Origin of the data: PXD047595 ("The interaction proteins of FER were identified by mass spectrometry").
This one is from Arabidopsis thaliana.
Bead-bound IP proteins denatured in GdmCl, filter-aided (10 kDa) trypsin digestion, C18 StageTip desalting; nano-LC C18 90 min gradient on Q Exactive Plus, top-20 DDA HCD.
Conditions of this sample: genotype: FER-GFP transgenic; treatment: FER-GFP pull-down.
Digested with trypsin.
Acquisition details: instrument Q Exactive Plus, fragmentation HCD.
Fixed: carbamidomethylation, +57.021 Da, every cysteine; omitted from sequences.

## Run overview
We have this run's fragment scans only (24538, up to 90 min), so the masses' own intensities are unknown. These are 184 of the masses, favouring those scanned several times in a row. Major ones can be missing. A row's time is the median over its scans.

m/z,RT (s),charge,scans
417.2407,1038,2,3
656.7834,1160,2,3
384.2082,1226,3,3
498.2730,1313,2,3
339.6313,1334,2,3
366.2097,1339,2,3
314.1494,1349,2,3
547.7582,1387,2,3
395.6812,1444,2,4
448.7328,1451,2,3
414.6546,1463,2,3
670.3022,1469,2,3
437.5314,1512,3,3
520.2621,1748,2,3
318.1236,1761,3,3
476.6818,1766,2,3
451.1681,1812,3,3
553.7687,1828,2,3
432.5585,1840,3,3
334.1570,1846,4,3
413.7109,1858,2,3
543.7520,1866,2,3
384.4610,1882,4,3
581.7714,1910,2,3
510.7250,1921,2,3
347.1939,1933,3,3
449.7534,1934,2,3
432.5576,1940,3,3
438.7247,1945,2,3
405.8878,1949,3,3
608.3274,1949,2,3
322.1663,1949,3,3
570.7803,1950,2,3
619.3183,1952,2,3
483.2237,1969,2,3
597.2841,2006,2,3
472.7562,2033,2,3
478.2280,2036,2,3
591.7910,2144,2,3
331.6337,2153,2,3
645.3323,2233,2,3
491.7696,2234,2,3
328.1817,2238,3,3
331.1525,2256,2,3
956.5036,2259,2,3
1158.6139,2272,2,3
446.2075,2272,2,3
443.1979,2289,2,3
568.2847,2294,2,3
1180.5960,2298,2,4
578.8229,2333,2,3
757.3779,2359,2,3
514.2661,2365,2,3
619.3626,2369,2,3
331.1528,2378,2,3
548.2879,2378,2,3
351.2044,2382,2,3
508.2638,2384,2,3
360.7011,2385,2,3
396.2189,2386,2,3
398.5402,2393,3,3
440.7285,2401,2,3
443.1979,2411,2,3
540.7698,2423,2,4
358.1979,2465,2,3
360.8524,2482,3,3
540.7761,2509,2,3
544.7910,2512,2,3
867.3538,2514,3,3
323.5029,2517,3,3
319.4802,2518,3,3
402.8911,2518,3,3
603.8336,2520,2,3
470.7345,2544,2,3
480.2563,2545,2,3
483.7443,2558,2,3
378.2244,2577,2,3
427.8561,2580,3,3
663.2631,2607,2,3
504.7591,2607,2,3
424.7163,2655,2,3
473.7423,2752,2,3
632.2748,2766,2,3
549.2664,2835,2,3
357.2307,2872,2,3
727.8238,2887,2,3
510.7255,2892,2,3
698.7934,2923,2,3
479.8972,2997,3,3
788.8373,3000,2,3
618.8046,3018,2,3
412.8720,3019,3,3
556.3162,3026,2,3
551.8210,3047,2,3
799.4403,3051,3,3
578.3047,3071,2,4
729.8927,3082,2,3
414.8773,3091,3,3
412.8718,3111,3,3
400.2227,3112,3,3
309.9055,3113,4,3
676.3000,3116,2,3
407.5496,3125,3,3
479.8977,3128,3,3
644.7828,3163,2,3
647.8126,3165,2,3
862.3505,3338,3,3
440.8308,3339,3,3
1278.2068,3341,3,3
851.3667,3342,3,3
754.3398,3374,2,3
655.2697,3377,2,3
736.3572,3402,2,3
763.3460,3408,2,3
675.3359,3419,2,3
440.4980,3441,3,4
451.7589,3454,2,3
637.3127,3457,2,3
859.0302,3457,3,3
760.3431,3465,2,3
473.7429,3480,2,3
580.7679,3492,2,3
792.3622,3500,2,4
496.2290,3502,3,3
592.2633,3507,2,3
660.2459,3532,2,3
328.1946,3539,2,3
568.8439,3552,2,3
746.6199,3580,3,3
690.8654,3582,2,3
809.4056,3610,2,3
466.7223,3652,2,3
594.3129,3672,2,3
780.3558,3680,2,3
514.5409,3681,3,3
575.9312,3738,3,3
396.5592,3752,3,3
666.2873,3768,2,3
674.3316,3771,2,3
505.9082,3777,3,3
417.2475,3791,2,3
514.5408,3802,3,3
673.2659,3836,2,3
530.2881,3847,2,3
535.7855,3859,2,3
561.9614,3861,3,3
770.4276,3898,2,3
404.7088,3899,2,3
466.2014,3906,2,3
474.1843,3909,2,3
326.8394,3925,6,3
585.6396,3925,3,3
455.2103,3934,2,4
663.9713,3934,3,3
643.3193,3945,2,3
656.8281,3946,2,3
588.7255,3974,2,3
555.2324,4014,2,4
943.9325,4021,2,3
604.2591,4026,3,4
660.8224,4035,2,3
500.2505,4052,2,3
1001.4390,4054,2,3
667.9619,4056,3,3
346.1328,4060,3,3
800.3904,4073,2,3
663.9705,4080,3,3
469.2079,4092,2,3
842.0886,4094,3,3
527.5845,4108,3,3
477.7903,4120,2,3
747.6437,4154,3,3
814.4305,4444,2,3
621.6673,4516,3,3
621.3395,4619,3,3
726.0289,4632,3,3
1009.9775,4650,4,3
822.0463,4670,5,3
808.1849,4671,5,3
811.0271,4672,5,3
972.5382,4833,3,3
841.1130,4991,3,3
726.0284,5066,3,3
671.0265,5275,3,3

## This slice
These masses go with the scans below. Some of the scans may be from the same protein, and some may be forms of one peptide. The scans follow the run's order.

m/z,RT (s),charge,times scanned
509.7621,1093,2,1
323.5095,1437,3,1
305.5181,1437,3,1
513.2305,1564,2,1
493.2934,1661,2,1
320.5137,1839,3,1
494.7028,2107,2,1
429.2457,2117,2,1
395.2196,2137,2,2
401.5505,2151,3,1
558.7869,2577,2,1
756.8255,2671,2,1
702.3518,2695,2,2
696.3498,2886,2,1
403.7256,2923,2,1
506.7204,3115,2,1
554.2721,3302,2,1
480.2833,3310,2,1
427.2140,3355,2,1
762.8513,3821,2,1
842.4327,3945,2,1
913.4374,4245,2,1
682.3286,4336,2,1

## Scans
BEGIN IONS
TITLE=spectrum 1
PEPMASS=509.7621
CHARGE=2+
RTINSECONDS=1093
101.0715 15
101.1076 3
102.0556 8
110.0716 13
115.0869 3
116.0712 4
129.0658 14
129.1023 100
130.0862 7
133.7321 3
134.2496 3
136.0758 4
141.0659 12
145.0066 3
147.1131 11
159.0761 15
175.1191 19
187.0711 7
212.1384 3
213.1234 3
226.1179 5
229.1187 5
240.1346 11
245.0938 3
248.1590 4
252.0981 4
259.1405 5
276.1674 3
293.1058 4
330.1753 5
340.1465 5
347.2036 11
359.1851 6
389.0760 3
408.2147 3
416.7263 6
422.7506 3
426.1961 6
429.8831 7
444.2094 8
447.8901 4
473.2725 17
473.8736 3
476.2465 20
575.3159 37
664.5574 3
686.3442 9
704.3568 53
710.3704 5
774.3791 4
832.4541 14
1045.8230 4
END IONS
Marked peaks:
175.12: y1
276.17: y2
347.20: y3
476.25: y4
575.32: y5
704.36: y6
832.45: y7
416.73: y7++
187.07: b2
444.21: b4
259.14: y2-NH3
330.18: y3-NH3
686.34: y6-H2O
408.21: y7-NH3++
426.20: b4-H2O
159.08: a2
229.12: int EV
101.11: imm(K)
102.06: imm(E)
Leading candidate: GEKEVEATR
Probability: 99%
Runners-up: none found
Source protein: Transketolase-1, chloroplastic (TKL-1, Q8RWV0) (or a close relative)

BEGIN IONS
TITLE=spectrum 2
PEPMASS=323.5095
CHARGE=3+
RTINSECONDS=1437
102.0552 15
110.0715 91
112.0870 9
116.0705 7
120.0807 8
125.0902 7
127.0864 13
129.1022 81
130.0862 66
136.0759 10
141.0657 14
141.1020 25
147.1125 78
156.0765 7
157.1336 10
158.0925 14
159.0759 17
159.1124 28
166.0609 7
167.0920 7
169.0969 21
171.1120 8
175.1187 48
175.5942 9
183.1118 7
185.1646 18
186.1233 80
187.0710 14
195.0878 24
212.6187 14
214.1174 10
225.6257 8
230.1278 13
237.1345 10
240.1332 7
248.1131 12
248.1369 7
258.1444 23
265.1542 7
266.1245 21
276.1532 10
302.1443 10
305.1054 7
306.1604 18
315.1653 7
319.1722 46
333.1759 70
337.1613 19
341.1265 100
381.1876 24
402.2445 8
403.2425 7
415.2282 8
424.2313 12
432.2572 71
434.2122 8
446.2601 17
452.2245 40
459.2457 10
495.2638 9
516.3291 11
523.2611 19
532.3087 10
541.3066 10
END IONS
Marked peaks:
147.11: y1
276.15: y2
333.18: y3
167.09: y3++
446.26: y4
381.19: b4
452.22: b5
523.26: b6
129.10: y1-H2O
130.09: y1-NH3
258.14: y2-H2O
315.17: y3-H2O
169.10: b2-H2O
434.21: b5-H2O
159.11: a2
424.23: a5
495.26: a6
266.12: int HGA
337.16: int HGAA
102.06: imm(E)
110.07: imm(H)
Leading candidate: SVHGAALGEK
Probability: 99%
Runners-up: none found
Source protein: Transketolase-1, chloroplastic (TKL-1, Q8RWV0) (or a close relative)

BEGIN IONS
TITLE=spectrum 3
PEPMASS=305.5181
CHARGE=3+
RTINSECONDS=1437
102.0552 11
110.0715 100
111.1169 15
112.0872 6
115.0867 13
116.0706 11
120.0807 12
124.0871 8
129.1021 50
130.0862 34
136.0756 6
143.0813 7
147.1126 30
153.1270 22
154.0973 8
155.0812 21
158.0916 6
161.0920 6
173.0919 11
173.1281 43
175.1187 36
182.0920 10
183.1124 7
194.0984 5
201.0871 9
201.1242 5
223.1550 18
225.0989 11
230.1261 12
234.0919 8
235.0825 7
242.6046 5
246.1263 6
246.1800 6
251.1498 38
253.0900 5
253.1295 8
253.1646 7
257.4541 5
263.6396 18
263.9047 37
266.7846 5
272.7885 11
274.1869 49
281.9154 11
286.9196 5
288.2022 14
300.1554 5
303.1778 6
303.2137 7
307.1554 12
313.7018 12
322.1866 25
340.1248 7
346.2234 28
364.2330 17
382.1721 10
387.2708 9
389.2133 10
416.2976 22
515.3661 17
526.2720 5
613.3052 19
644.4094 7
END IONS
Marked peaks:
147.11: y1
303.21: y2
416.30: y3
515.37: y4
644.41: y5
129.10: y1-H2O
130.09: y1-NH3
313.70: y5-H2O++
182.09: b2-H2O
253.13: b3-H2O
382.17: b4-H2O
102.06: imm(E)
112.09: imm(R-NH3)
Leading candidate: QAAEVLRK
Probability: 99%
Runners-up: none found
Source protein: Transketolase-1, chloroplastic (TKL-1, Q8RWV0)

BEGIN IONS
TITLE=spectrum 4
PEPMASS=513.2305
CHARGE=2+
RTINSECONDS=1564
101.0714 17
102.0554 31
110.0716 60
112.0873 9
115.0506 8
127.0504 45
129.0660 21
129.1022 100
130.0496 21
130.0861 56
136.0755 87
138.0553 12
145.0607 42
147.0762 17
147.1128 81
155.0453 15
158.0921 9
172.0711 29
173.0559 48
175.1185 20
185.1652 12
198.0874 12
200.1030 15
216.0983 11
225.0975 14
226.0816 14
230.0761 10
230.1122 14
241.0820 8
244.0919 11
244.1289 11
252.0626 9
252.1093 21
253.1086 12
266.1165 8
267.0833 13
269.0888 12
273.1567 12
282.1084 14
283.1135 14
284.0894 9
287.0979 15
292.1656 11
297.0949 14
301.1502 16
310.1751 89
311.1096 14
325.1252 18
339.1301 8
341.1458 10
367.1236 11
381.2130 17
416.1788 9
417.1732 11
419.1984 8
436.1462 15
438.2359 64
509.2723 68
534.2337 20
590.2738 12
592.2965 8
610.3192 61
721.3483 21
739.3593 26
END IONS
Marked peaks:
147.11: y1
310.18: y2
381.21: y3
438.24: y4
509.27: y5
610.32: y6
739.36: y7
173.06: b2
287.10: b3
129.10: y1-H2O
130.09: y1-NH3
292.17: y2-H2O
721.35: y7-H2O
155.05: b2-H2O
269.09: b3-H2O
145.06: a2
101.07: int AG-CO
129.07: int AG
172.07: int GN
200.10: int AGA
216.10: int NE-CO
226.08: int NE-H2O
230.11: int TAG
244.09: int NE
301.15: int TAGA
416.18: int NETA
102.06: imm(E)
136.08: imm(Y)
Leading candidate: DGNETAGAYK
Probability: 99%
Runners-up: none found
Source protein: Transketolase-1, chloroplastic (TKL-1, Q8RWV0) (or a close relative)

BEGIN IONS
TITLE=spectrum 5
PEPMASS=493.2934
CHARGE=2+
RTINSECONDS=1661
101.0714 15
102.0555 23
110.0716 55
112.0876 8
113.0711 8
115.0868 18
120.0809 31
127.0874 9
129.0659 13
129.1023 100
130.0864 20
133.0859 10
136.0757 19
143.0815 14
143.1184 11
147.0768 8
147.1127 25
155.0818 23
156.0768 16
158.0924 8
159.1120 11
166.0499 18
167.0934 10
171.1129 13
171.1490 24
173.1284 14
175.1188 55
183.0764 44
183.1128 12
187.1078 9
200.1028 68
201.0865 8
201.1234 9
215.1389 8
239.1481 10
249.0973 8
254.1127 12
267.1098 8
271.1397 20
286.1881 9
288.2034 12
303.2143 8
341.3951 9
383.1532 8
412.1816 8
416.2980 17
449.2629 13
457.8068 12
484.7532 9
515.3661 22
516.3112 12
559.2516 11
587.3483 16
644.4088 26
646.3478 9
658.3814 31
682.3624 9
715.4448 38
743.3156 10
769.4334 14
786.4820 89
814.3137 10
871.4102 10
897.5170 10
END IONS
Compared with scan 3, this peptide measures about 71.04 Da heavier. Shared peaks include scan 3's y1, y2, y3, y4 and y5.
Marked peaks:
147.11: y1
303.21: y2
416.30: y3
515.37: y4
644.41: y5
715.44: y6
786.48: y7
200.10: b2
271.14: b3
129.10: y1-H2O
130.09: y1-NH3
286.19: y2-NH3
897.52: y8-NH3
449.26: y8-NH3++
183.08: b2-NH3
254.11: b3-NH3
101.07: imm(Q)
102.06: imm(E)
112.09: imm(R-NH3)
Leading candidate: AQAAEVLRK
Probability: 99%
Runners-up: none found
Source protein: Transketolase-1, chloroplastic (TKL-1, Q8RWV0)

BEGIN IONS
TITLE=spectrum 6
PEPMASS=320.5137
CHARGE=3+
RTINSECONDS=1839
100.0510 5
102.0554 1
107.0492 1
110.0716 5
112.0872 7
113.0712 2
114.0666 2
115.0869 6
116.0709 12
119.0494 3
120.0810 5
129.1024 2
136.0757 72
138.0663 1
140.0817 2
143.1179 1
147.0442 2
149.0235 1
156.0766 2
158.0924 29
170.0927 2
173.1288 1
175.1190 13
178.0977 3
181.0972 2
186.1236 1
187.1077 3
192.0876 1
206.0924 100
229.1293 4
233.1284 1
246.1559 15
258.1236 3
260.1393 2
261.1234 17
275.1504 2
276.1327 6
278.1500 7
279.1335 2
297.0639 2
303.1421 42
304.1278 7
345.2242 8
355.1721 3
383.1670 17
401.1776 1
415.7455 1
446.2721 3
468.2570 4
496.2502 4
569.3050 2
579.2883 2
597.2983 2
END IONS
Marked peaks:
175.12: y1
345.22: y3
446.27: y4
401.18: b3
158.09: y1-NH3
383.17: b3-H2O
192.09: b3-H2O++
496.25: b4-H2O
597.30: b5-H2O
102.06: imm(E)
112.09: imm(R-NH3)
Leading candidate: REDITGLR
Probability: 70%
Runners-up: none found
Source protein: Polygalacturonase ADPG2 (ADPG2, Q8RY29), if the peptide is right

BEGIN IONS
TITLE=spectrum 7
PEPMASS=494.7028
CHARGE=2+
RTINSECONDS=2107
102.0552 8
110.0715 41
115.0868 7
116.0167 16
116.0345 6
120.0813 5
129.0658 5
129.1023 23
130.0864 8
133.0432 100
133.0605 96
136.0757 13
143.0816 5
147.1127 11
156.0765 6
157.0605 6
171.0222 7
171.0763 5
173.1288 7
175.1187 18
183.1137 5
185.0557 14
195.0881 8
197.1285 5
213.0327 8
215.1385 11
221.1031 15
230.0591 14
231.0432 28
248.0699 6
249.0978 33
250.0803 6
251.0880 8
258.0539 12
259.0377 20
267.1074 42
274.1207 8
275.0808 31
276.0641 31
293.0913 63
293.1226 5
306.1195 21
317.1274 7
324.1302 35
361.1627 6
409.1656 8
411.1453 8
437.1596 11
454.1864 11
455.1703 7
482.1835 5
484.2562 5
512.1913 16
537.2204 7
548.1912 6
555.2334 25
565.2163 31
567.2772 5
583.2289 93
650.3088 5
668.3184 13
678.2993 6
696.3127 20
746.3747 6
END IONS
Marked peaks:
133.06: y1
293.09: y2
267.11: b2
324.13: b3
455.17: b4
512.19: b5
583.23: b6
696.31: b7
116.03: y1-NH3
275.08: y2-H2O
276.06: y2-NH3
249.10: b2-H2O
306.12: b3-H2O
437.16: b4-H2O
565.22: b6-H2O
678.30: b7-H2O
102.06: a1
555.23: a6
668.32: a7
129.07: int GA
195.09: int HG
274.12: int IC
317.13: int GMGA
110.07: imm(H)
133.04: imm(C(cam))
Leading candidate: EHGMGAICN
Probability: 99%
Runners-up: none found
Source protein: Transketolase-1, chloroplastic (TKL-1, Q8RWV0) (or a close relative)

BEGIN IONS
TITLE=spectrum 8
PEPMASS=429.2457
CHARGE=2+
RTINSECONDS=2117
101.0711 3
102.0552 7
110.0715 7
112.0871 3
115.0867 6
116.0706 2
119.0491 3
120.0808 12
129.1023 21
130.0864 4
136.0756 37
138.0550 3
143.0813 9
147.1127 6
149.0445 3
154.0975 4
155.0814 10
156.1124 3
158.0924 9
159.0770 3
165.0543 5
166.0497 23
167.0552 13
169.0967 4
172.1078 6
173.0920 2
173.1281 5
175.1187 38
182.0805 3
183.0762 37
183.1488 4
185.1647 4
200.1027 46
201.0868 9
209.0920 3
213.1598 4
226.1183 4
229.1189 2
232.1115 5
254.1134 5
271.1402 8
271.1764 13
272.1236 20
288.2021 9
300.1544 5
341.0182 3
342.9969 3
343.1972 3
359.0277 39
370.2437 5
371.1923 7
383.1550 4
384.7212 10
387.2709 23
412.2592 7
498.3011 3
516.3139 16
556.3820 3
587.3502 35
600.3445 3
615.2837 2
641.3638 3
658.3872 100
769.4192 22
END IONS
Relative to scan 5, this peptide measures about 128.10 Da lighter. Shared peaks include that scan's b2 and b3. Moved by the same mass: that scan's y2 to 175.12 (y1 here), y3 to 288.20 (y2 here), y4 to 387.27 (y3 here), y5 to 516.31 (y4 here), y6 to 587.35 (y5 here).
Marked peaks:
175.12: y1
288.20: y2
387.27: y3
516.31: y4
587.35: y5
658.39: y6
200.10: b2
271.14: b3
158.09: y1-NH3
271.18: y2-NH3
370.24: y3-NH3
498.30: y4-H2O
641.36: y6-NH3
769.42: y7-NH3
384.72: y7-H2O++
183.08: b2-NH3
254.11: b3-NH3
172.11: a2
115.09: int AA-CO
143.08: int AA
173.09: int AE-CO
185.16: int VL-CO
201.09: int AE
213.16: int VL
229.12: int EV
272.12: int AAE
300.15: int AEV
371.19: int AAEV
101.07: imm(Q)
102.06: imm(E)
112.09: imm(R-NH3)
Leading candidate: AQAAEVLR
Probability: 99%
Runners-up: none found
Source protein: Transketolase-1, chloroplastic (TKL-1, Q8RWV0)

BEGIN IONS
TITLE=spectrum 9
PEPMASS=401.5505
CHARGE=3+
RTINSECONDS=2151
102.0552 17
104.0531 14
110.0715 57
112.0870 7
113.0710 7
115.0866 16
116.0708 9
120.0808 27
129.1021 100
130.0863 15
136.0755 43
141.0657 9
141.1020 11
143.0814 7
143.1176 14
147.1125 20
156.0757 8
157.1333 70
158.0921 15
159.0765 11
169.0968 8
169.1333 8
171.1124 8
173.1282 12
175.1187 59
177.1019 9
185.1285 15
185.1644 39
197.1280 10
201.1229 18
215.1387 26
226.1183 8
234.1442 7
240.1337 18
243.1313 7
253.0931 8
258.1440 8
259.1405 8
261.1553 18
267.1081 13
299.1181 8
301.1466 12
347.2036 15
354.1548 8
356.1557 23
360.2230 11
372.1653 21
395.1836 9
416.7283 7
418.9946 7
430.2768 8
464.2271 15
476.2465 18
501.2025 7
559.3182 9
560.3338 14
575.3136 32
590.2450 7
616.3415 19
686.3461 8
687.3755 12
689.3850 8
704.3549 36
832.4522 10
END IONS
Against scan 1, this peptide measures about 184.12 Da heavier. The peaks in common include scan 1's y1, y3, y4, y5, y6, y7 and y7++.
Marked peaks:
175.12: y1
347.20: y3
476.25: y4
575.31: y5
704.35: y6
832.45: y7
416.73: y7++
185.13: b2
158.09: y1-NH3
259.14: y2-NH3
686.35: y6-H2O
157.13: a2
102.06: imm(E)
112.09: imm(R-NH3)
Leading candidate: ALGEKEVEATR
Probability: 99%
Runners-up: none found
Source protein: Transketolase-1, chloroplastic (TKL-1, Q8RWV0) (or a close relative)

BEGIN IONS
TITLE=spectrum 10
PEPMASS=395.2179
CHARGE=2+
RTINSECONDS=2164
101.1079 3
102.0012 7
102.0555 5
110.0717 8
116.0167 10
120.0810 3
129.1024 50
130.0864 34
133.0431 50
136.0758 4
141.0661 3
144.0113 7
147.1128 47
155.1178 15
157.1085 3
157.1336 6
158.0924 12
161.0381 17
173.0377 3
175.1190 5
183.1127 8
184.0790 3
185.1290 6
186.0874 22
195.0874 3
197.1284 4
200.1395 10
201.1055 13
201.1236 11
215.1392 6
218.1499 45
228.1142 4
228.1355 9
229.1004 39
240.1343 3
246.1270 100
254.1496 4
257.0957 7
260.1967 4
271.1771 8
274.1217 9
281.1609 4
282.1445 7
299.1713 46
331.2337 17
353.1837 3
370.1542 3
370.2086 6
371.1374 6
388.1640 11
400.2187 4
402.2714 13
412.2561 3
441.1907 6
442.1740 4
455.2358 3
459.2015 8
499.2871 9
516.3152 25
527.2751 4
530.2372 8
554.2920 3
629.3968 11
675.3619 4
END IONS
Marked peaks:
147.11: y1
218.15: y2
331.23: y3
402.27: y4
516.32: y5
629.40: y6
274.12: b2
388.16: b3
459.20: b4
129.10: y1-H2O
130.09: y1-NH3
200.14: y2-H2O
201.12: y2-NH3
499.29: y5-NH3
370.15: b3-H2O
371.14: b3-NH3
441.19: b4-H2O
442.17: b4-NH3
133.04: a1
246.13: a2
157.13: int AL-CO
158.09: int NA-CO
185.13: int AL
186.09: int NA
228.14: int LN
299.17: int LNA
370.21: int NALA
412.26: int LNAL
101.11: imm(K)
Leading candidate: CLNALAK
Probability: 99%
Runners-up: none found
Source protein: Transketolase-1, chloroplastic (TKL-1, Q8RWV0) (or a close relative)

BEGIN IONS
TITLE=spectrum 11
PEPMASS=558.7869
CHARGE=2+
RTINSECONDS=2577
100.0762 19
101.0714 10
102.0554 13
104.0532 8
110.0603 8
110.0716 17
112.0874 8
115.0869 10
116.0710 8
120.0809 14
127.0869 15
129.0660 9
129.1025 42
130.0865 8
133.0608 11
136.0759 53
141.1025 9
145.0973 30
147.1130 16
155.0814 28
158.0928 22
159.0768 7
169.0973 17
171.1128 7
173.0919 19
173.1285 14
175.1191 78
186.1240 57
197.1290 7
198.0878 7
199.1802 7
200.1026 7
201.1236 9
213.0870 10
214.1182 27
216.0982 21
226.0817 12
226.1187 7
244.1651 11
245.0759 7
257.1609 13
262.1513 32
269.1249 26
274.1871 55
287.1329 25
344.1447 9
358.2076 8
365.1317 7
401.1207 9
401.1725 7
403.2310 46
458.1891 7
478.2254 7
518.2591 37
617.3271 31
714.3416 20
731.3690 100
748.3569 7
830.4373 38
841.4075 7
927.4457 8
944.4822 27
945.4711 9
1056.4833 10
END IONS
Marked peaks:
175.12: y1
274.19: y2
403.23: y3
518.26: y4
617.33: y5
731.37: y6
830.44: y7
944.48: y8
173.09: b2
287.13: b3
714.34: b7
158.09: y1-NH3
257.16: y2-NH3
927.45: y8-NH3
155.08: b2-H2O
269.12: b3-H2O
145.10: a2
186.12: int NV-CO
198.09: int TN-H2O
214.12: int NV
216.10: int TN
245.08: int DE
344.14: int VDE
458.19: int NVDE
102.06: imm(E)
112.09: imm(R-NH3)
Leading candidate: ATNVNVDEVR
Probability: 99%
Runners-up: none found
Source protein: hypothetical protein (AN1_LOCUS6189, A0A654EN28)

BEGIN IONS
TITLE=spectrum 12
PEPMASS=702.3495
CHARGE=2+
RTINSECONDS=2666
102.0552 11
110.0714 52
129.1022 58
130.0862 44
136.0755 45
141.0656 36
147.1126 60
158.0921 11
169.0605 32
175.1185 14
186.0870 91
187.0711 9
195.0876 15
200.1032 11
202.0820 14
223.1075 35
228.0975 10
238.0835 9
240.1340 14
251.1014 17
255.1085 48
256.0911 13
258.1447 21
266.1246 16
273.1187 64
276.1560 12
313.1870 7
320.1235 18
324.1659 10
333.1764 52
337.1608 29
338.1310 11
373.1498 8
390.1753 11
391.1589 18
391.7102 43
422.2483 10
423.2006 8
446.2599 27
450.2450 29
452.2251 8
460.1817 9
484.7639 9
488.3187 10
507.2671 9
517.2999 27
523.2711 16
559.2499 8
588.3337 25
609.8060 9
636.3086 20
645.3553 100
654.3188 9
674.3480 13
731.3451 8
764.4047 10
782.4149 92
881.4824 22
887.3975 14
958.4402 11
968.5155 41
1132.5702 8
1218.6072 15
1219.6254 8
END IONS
Relative to scan 2, this peptide measures about 435.18 Da heavier. Shared peaks include scan 2's y1, y2, y3 and y4. Shifted by that mass: that scan's b5 to 887.40 (b9 here), b6 to 958.44 (b10 here).
Marked peaks:
147.11: y1
276.16: y2
333.18: y3
446.26: y4
517.30: y5
588.33: y6
645.36: y7
782.41: y8
391.71: y8++
881.48: y9
968.52: y10
484.76: y10++
1218.61: y12
609.81: y12++
186.09: b2
273.12: b3
887.40: b9
958.44: b10
129.10: y1-H2O
130.09: y1-NH3
258.14: y2-H2O
764.40: y8-H2O
169.06: b2-NH3
255.11: b3-H2O
256.09: b3-NH3
158.09: a2
187.07: int GE
195.09: int HG
200.10: int GAA
202.08: int NS
223.11: int SY-CO
251.10: int SY
266.12: int HGA
313.19: int GAAL
324.17: int SVH
337.16: int HGAA
102.06: imm(E)
110.07: imm(H)
136.08: imm(Y)
Leading candidate: ANSYSVHGAALGEK
Probability: 99%
Runners-up: none found
Source protein: Transketolase-1, chloroplastic (TKL-1, Q8RWV0) (or a close relative)

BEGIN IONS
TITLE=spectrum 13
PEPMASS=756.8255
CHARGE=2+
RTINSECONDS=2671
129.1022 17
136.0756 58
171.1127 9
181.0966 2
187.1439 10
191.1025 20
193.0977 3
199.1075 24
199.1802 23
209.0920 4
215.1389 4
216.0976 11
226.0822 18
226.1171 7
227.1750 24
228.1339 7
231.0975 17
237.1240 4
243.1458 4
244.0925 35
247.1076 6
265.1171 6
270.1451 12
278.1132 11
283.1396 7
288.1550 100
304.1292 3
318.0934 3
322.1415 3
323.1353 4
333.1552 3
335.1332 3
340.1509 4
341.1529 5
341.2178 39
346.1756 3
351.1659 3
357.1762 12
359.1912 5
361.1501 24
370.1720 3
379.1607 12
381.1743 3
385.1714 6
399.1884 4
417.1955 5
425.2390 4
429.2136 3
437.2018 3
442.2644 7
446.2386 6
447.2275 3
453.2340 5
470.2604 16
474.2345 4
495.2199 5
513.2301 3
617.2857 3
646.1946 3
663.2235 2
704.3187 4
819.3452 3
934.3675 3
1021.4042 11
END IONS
Marked peaks:
231.10: y2
359.19: y3
617.29: y6
704.32: y7
819.35: y8
934.37: y9
1021.40: y10
278.11: b3
379.16: b4
513.23: y5-NH3
361.15: b4-H2O
474.23: b5-H2O
351.17: a4
304.13: int GYT-H2O
318.09: int SDD
322.14: int GYT
417.20: int TISD
136.08: imm(Y)
Leading candidate: GGYTISDDSSGNKPD
Probability: 99%
Runners-up: none found
Source protein: Transketolase-1, chloroplastic (TKL-1, Q8RWV0)

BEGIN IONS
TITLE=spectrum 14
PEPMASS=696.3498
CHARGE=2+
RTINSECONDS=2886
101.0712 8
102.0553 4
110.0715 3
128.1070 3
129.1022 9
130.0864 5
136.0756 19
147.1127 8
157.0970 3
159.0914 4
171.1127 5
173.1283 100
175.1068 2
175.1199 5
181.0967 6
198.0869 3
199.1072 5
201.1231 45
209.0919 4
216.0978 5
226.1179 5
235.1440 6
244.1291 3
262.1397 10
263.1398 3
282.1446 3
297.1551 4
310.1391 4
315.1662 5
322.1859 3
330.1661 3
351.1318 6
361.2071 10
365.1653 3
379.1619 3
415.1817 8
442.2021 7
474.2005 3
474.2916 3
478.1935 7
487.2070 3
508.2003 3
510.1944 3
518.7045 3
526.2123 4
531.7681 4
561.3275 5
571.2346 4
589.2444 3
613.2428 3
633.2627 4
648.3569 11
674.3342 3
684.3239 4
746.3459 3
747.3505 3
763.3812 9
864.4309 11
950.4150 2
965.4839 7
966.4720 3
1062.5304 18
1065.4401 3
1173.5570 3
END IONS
Marked peaks:
147.11: y1
262.14: y2
361.21: y3
474.29: y4
561.33: y5
648.36: y6
763.38: y7
864.43: y8
965.48: y9
1062.53: y10
531.77: y10++
201.12: b2
330.17: b3
129.10: y1-H2O
130.09: y1-NH3
244.13: y2-H2O
1173.56: y11-H2O
173.13: a2
171.11: int PT-CO
181.10: int PT-H2O
199.11: int PT
415.18: int PTTD
589.24: int PTTDSS
102.06: imm(E)
Leading candidate: TVEPTTDSSIVDK
Probability: 99%
Runners-up: none found
Source protein: Transketolase-1, chloroplastic (TKL-1, Q8RWV0)

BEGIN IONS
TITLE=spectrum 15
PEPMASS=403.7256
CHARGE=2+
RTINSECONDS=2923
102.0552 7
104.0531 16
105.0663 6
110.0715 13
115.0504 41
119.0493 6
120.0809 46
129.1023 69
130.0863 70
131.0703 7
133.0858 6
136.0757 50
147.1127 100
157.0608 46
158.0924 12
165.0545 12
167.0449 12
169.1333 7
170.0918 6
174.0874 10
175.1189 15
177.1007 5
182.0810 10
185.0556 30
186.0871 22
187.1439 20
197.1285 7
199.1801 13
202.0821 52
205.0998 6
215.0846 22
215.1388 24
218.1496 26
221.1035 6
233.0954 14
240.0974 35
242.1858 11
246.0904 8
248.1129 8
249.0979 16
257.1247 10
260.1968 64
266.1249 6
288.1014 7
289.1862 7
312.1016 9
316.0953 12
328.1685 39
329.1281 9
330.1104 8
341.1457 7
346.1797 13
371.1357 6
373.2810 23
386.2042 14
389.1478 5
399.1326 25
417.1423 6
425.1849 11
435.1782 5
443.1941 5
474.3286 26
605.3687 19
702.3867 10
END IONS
Marked peaks:
147.11: y1
260.20: y2
373.28: y3
474.33: y4
605.37: y5
202.08: b2
129.10: y1-H2O
130.09: y1-NH3
242.19: y2-H2O
702.39: y6-NH3
185.06: b2-NH3
316.10: b3-NH3
417.14: b4-NH3
174.09: a2
328.17: int MTL-H2O
346.18: int MTL
104.05: imm(M)
Leading candidate: SNMTLLK
Probability: 99%
Runners-up: none found
Source protein: Transketolase-1, chloroplastic (TKL-1, Q8RWV0)

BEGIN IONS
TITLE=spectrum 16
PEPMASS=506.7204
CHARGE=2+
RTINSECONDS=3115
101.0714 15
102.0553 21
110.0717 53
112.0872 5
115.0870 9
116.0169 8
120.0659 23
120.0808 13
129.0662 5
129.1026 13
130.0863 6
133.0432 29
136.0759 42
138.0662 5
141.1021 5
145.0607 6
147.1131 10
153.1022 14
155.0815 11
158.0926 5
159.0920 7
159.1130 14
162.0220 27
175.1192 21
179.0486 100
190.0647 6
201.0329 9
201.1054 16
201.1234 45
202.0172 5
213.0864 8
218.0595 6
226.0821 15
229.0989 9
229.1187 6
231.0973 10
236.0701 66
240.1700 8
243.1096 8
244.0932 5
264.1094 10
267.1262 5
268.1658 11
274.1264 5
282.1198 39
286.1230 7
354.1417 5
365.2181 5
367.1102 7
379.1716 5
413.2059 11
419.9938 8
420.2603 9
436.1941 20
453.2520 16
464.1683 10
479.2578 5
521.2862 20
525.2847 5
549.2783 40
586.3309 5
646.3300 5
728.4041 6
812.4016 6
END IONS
Marked peaks:
179.05: y1
236.07: y2
367.11: y3
464.17: y4
145.06: b2
282.12: b3
379.17: b4
436.19: b5
549.28: b6
646.33: b7
218.06: y2-H2O
264.11: b3-H2O
521.29: a6
268.17: int PGL
286.12: int PMG
365.22: int PGLP
110.07: imm(H)
133.04: imm(C(cam))
Leading candidate: SGHPGLPMGC
Probability: 99%
Runners-up: none found
Source protein: Transketolase-1, chloroplastic (TKL-1, Q8RWV0) (or a close relative)

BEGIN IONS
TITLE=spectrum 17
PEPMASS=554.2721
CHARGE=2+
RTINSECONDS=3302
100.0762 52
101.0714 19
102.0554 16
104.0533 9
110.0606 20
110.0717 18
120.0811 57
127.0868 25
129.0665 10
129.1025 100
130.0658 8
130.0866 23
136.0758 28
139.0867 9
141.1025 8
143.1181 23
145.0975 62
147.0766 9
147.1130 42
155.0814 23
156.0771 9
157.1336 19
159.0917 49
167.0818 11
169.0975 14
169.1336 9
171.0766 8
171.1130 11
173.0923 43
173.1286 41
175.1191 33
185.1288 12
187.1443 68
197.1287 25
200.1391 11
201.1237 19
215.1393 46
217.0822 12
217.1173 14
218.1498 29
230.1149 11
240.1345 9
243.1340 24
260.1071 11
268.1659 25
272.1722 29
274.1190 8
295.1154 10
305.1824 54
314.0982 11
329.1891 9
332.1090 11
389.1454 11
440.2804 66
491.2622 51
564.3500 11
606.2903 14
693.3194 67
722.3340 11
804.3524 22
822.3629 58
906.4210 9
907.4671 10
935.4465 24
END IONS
Marked peaks:
147.11: y1
218.15: y2
305.18: y3
491.26: y4
606.29: y5
693.32: y6
822.36: y7
935.45: y8
173.09: b2
129.10: y1-H2O
130.09: y1-NH3
200.14: y2-H2O
201.12: y2-NH3
804.35: y7-H2O
155.08: b2-H2O
268.17: b3-H2O
145.10: a2
314.10: int ESD-H2O
332.11: int ESD
389.15: int SDW
102.06: imm(E)
159.09: imm(W)
Leading candidate: ATLESDWSAK
Probability: 99%
Runners-up: none found
Source protein: Transketolase-1, chloroplastic (TKL-1, Q8RWV0)

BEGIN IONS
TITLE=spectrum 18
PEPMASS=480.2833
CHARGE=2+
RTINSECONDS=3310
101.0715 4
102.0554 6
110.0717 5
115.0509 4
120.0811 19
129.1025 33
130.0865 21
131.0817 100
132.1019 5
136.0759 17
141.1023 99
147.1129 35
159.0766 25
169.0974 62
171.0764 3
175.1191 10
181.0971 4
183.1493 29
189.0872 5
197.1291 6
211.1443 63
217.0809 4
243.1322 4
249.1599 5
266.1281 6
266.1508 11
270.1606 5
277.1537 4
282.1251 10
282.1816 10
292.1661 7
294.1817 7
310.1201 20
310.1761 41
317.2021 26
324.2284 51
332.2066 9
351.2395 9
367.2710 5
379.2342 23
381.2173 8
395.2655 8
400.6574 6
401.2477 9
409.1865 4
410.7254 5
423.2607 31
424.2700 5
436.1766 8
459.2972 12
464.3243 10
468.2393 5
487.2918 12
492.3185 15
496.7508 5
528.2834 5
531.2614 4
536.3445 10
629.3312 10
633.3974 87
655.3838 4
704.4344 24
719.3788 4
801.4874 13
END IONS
Marked peaks:
147.11: y1
310.18: y2
423.26: y3
536.34: y4
633.40: y5
317.20: y5++
704.43: y6
801.49: y7
401.25: y7++
159.08: b2
129.10: y1-H2O
130.09: y1-NH3
292.17: y2-H2O
131.08: a2
266.15: int PAP
282.18: int APL
324.23: int PLL
379.23: int PAPL
395.27: int APLL
487.29: int PLLY
492.32: int PAPLL
655.38: int PAPLLY
136.08: imm(Y)
Leading candidate: SAPAPLLYK
Probability: 99%
Runners-up: none found
Source protein: Transketolase-1, chloroplastic (TKL-1, Q8RWV0)

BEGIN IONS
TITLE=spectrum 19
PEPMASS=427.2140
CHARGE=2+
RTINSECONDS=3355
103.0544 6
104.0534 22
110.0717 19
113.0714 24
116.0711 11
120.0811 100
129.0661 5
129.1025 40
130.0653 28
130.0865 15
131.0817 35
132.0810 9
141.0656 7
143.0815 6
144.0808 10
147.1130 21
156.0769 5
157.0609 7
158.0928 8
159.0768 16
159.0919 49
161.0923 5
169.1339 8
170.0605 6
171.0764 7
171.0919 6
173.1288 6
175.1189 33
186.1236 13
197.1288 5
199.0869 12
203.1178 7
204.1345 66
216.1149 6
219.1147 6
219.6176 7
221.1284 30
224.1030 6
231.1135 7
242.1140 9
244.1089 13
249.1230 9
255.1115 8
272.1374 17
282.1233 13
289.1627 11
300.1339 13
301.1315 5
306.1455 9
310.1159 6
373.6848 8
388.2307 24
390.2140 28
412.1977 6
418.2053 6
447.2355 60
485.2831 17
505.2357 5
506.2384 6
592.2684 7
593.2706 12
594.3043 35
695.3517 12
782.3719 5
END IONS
Marked peaks:
147.11: y1
204.13: y2
390.21: y3
447.24: y4
594.30: y5
695.35: y6
159.08: b2
129.10: y1-H2O
130.09: y1-NH3
186.12: y2-H2O
141.07: b2-H2O
242.11: b3-H2O
131.08: a2
418.21: p-H2O++
216.11: int GW-CO
221.13: int TF-CO
231.11: int TF-H2O
244.11: int GW
249.12: int TF
301.13: int GWG
306.15: int TFG
120.08: imm(F)
159.09: imm(W)
Leading candidate: ASTFGWGK
Probability: 99%
Runners-up: none found
Source protein: Transketolase-1, chloroplastic (TKL-1, Q8RWV0)

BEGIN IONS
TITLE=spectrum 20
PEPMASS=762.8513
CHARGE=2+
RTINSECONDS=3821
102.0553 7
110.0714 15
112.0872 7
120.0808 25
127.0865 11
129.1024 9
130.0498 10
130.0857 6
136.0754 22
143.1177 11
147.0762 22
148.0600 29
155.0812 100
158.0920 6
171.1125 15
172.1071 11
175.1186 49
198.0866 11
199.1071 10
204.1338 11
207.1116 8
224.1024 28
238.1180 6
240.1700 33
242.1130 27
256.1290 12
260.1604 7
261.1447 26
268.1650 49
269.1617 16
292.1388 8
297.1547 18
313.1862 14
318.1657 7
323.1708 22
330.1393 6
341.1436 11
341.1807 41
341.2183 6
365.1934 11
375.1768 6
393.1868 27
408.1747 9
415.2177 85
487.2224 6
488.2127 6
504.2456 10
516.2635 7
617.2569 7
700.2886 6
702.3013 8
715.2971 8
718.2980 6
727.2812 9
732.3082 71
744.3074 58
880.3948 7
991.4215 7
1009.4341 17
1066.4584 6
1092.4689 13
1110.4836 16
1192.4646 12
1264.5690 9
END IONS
Marked peaks:
148.06: y1
261.14: y2
318.17: y3
415.22: y4
516.26: y5
199.11: b2
256.13: b3
393.19: b4
880.39: b8
1009.43: b9
1110.48: b10
130.05: y1-H2O
238.12: b3-H2O
375.18: b4-H2O
991.42: b9-H2O
1092.47: b10-H2O
171.11: a2
365.19: a4
268.17: int PGI
292.14: int PGH
341.14: int PEN
488.21: int PENF
617.26: int PENFE
718.30: int PENFET
102.06: imm(E)
110.07: imm(H)
120.08: imm(F)
Leading candidate: TPGHPENFETPGIE
Probability: 99%
Runners-up: none found
Source protein: Transketolase-1, chloroplastic (TKL-1, Q8RWV0)

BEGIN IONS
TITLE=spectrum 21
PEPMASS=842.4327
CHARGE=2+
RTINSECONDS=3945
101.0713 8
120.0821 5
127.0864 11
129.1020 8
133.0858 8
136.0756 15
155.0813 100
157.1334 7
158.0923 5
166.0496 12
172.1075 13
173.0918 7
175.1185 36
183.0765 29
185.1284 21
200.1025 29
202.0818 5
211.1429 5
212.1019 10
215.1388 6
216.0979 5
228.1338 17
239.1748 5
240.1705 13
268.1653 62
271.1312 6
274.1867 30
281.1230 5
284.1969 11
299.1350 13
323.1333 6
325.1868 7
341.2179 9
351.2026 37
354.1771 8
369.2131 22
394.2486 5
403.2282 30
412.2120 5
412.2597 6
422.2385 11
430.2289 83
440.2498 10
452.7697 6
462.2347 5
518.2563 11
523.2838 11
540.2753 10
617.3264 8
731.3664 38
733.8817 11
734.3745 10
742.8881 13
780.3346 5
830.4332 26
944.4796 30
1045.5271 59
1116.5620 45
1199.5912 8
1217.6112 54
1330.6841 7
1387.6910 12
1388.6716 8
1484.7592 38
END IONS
Relative to scan 11, this peptide measures about 567.29 Da heavier. Recurring here: that scan's y1, y2, y3, y4, y5, y6, y7 and y8.
Marked peaks:
175.12: y1
274.19: y2
403.23: y3
518.26: y4
617.33: y5
731.37: y6
830.43: y7
944.48: y8
1045.53: y9
1116.56: y10
1217.61: y11
1330.68: y12
1484.76: y14
742.89: y14++
200.10: b2
354.18: b4
158.09: y1-NH3
1199.59: y11-H2O
733.88: y14-H2O++
734.37: y14-NH3++
183.08: b2-NH3
172.11: a2
127.09: int PG-CO
155.08: int PG
173.09: int TA
215.14: int LT
216.10: int TN
268.17: int PGL
369.21: int PGLT
440.25: int PGLTA
101.07: imm(Q)
Leading candidate: AQPGLTATNVNVDEVR
Probability: 99%
Runners-up: none found
Source protein: hypothetical protein (AN1_LOCUS6189, A0A654EN28)

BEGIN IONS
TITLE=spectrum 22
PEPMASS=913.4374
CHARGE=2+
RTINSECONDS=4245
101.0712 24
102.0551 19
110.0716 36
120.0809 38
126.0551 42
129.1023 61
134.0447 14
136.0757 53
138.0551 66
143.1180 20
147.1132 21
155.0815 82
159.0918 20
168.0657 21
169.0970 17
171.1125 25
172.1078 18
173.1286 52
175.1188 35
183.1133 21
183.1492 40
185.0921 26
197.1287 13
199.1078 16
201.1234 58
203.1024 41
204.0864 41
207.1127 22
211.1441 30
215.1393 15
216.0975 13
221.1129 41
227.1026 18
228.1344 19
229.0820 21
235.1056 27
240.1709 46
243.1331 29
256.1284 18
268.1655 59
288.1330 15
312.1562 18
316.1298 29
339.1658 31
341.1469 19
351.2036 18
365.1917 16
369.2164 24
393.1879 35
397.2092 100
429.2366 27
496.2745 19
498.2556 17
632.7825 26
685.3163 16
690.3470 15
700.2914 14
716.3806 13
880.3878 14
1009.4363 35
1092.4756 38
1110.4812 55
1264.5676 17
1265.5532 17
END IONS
Relative to scan 20, this peptide measures about 301.17 Da heavier. The peaks in common include that scan's b2, b3, b4, b8, b9 and b10. Shifted by that mass: that scan's y4 to 716.38 (y7 here).
Marked peaks:
221.11: y2
716.38: y7
199.11: b2
256.13: b3
393.19: b4
880.39: b8
1009.44: b9
1110.48: b10
1264.57: b12
632.78: b12++
102.06: y1-H2O
203.10: y2-H2O
1092.48: b10-H2O
171.11: a2
228.13: a3
365.19: a4
268.17: int PGI
341.15: int PEN
397.21: int PGIE
496.27: int PGIEV
110.07: imm(H)
120.08: imm(F)
Leading candidate: TPGHPENFETPGIEVTT
Probability: 99%
Runners-up: none found
Source protein: Transketolase-1, chloroplastic (TKL-1, Q8RWV0)

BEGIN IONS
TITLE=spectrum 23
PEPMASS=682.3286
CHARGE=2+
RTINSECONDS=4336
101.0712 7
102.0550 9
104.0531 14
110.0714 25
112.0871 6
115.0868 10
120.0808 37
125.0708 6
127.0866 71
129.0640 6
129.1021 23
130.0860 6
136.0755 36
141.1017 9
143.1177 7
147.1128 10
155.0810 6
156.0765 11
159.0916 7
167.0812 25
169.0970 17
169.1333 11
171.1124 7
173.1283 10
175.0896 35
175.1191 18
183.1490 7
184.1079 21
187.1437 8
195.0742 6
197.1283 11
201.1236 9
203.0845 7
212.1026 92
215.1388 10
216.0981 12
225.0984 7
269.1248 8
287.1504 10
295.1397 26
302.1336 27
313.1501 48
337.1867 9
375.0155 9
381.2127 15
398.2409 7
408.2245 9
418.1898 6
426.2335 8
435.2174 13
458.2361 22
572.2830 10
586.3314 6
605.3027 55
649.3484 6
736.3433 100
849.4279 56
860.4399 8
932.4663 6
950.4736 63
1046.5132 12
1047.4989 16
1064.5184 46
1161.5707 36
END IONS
Marked peaks:
302.13: y3
458.24: y4
605.30: y5
736.34: y6
849.43: y7
950.47: y8
1064.52: y9
1161.57: y10
203.08: b2
932.47: y8-H2O
1046.51: y9-H2O
1047.50: y9-NH3
572.28: y10-H2O++
175.09: a2
141.10: int PA-CO
169.10: int PA
184.11: int PN-CO
187.14: int TL-CO
197.13: int TL-H2O
212.10: int PN
215.14: int TL
216.10: int NT
295.14: int PNT-H2O
313.15: int PNT
426.23: int PNTL
435.22: int MFR
104.05: imm(M)
112.09: imm(R-NH3)
120.08: imm(F)
Leading candidate: AMPNTLMFRPAD
Probability: 99%
Runners-up: none found
Source protein: Transketolase-1, chloroplastic (TKL-1, Q8RWV0)

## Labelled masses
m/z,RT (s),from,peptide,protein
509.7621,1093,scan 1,GEKEVEATR,TKL-1 (or a close relative)
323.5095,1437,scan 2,SVHGAALGEK,TKL-1 (or a close relative)
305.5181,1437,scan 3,QAAEVLRK,TKL-1
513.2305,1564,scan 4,DGNETAGAYK,TKL-1 (or a close relative)
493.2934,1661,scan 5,AQAAEVLRK,TKL-1
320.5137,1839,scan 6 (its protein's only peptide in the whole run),REDITGLR (uncertain),"ADPG2, if the peptide is right (rests on one peptide)"
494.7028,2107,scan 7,EHGMGAICN,TKL-1 (or a close relative)
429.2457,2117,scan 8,AQAAEVLR,TKL-1
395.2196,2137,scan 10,CLNALAK,TKL-1 (or a close relative)
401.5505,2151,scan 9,ALGEKEVEATR,TKL-1 (or a close relative)
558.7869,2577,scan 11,ATNVNVDEVR,hypothetical protein (A0A654EN28)
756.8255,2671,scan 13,GGYTISDDSSGNKPD,TKL-1
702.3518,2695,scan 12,ANSYSVHGAALGEK,TKL-1 (or a close relative)
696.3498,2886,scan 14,TVEPTTDSSIVDK,TKL-1
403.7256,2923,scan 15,SNMTLLK,TKL-1
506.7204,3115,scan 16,SGHPGLPMGC,TKL-1 (or a close relative)
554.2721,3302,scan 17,ATLESDWSAK,TKL-1
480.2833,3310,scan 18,SAPAPLLYK,TKL-1
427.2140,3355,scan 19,ASTFGWGK,TKL-1
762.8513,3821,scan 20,TPGHPENFETPGIE,TKL-1
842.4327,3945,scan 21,AQPGLTATNVNVDEVR,hypothetical protein (A0A654EN28)
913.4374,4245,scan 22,TPGHPENFETPGIEVTT,TKL-1
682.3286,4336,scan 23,AMPNTLMFRPAD,TKL-1

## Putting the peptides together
- Scans 1, 2, 3, 4, 5, 7, 8, 9, 10, 12, 13, 14, 15, 16, 17, 18, 19, 20, 22 and 23: 20 peptides of Transketolase-1, chloroplastic (TKL-1, Q8RWV0). These scans cover residues 71-83, 101-110, 175-191, 334-353, 381-390, 440-446, 461-467, 488-496, 562-582, 615-629, 643-651, 692-699 and 716-724 of its 741 residues. 8 of the peptides could also come from a close relative.
- Scans 11 and 21: 2 peptides of hypothetical protein (AN1_LOCUS6189, A0A654EN28). These scans cover residues 212-227 of its 287 residues.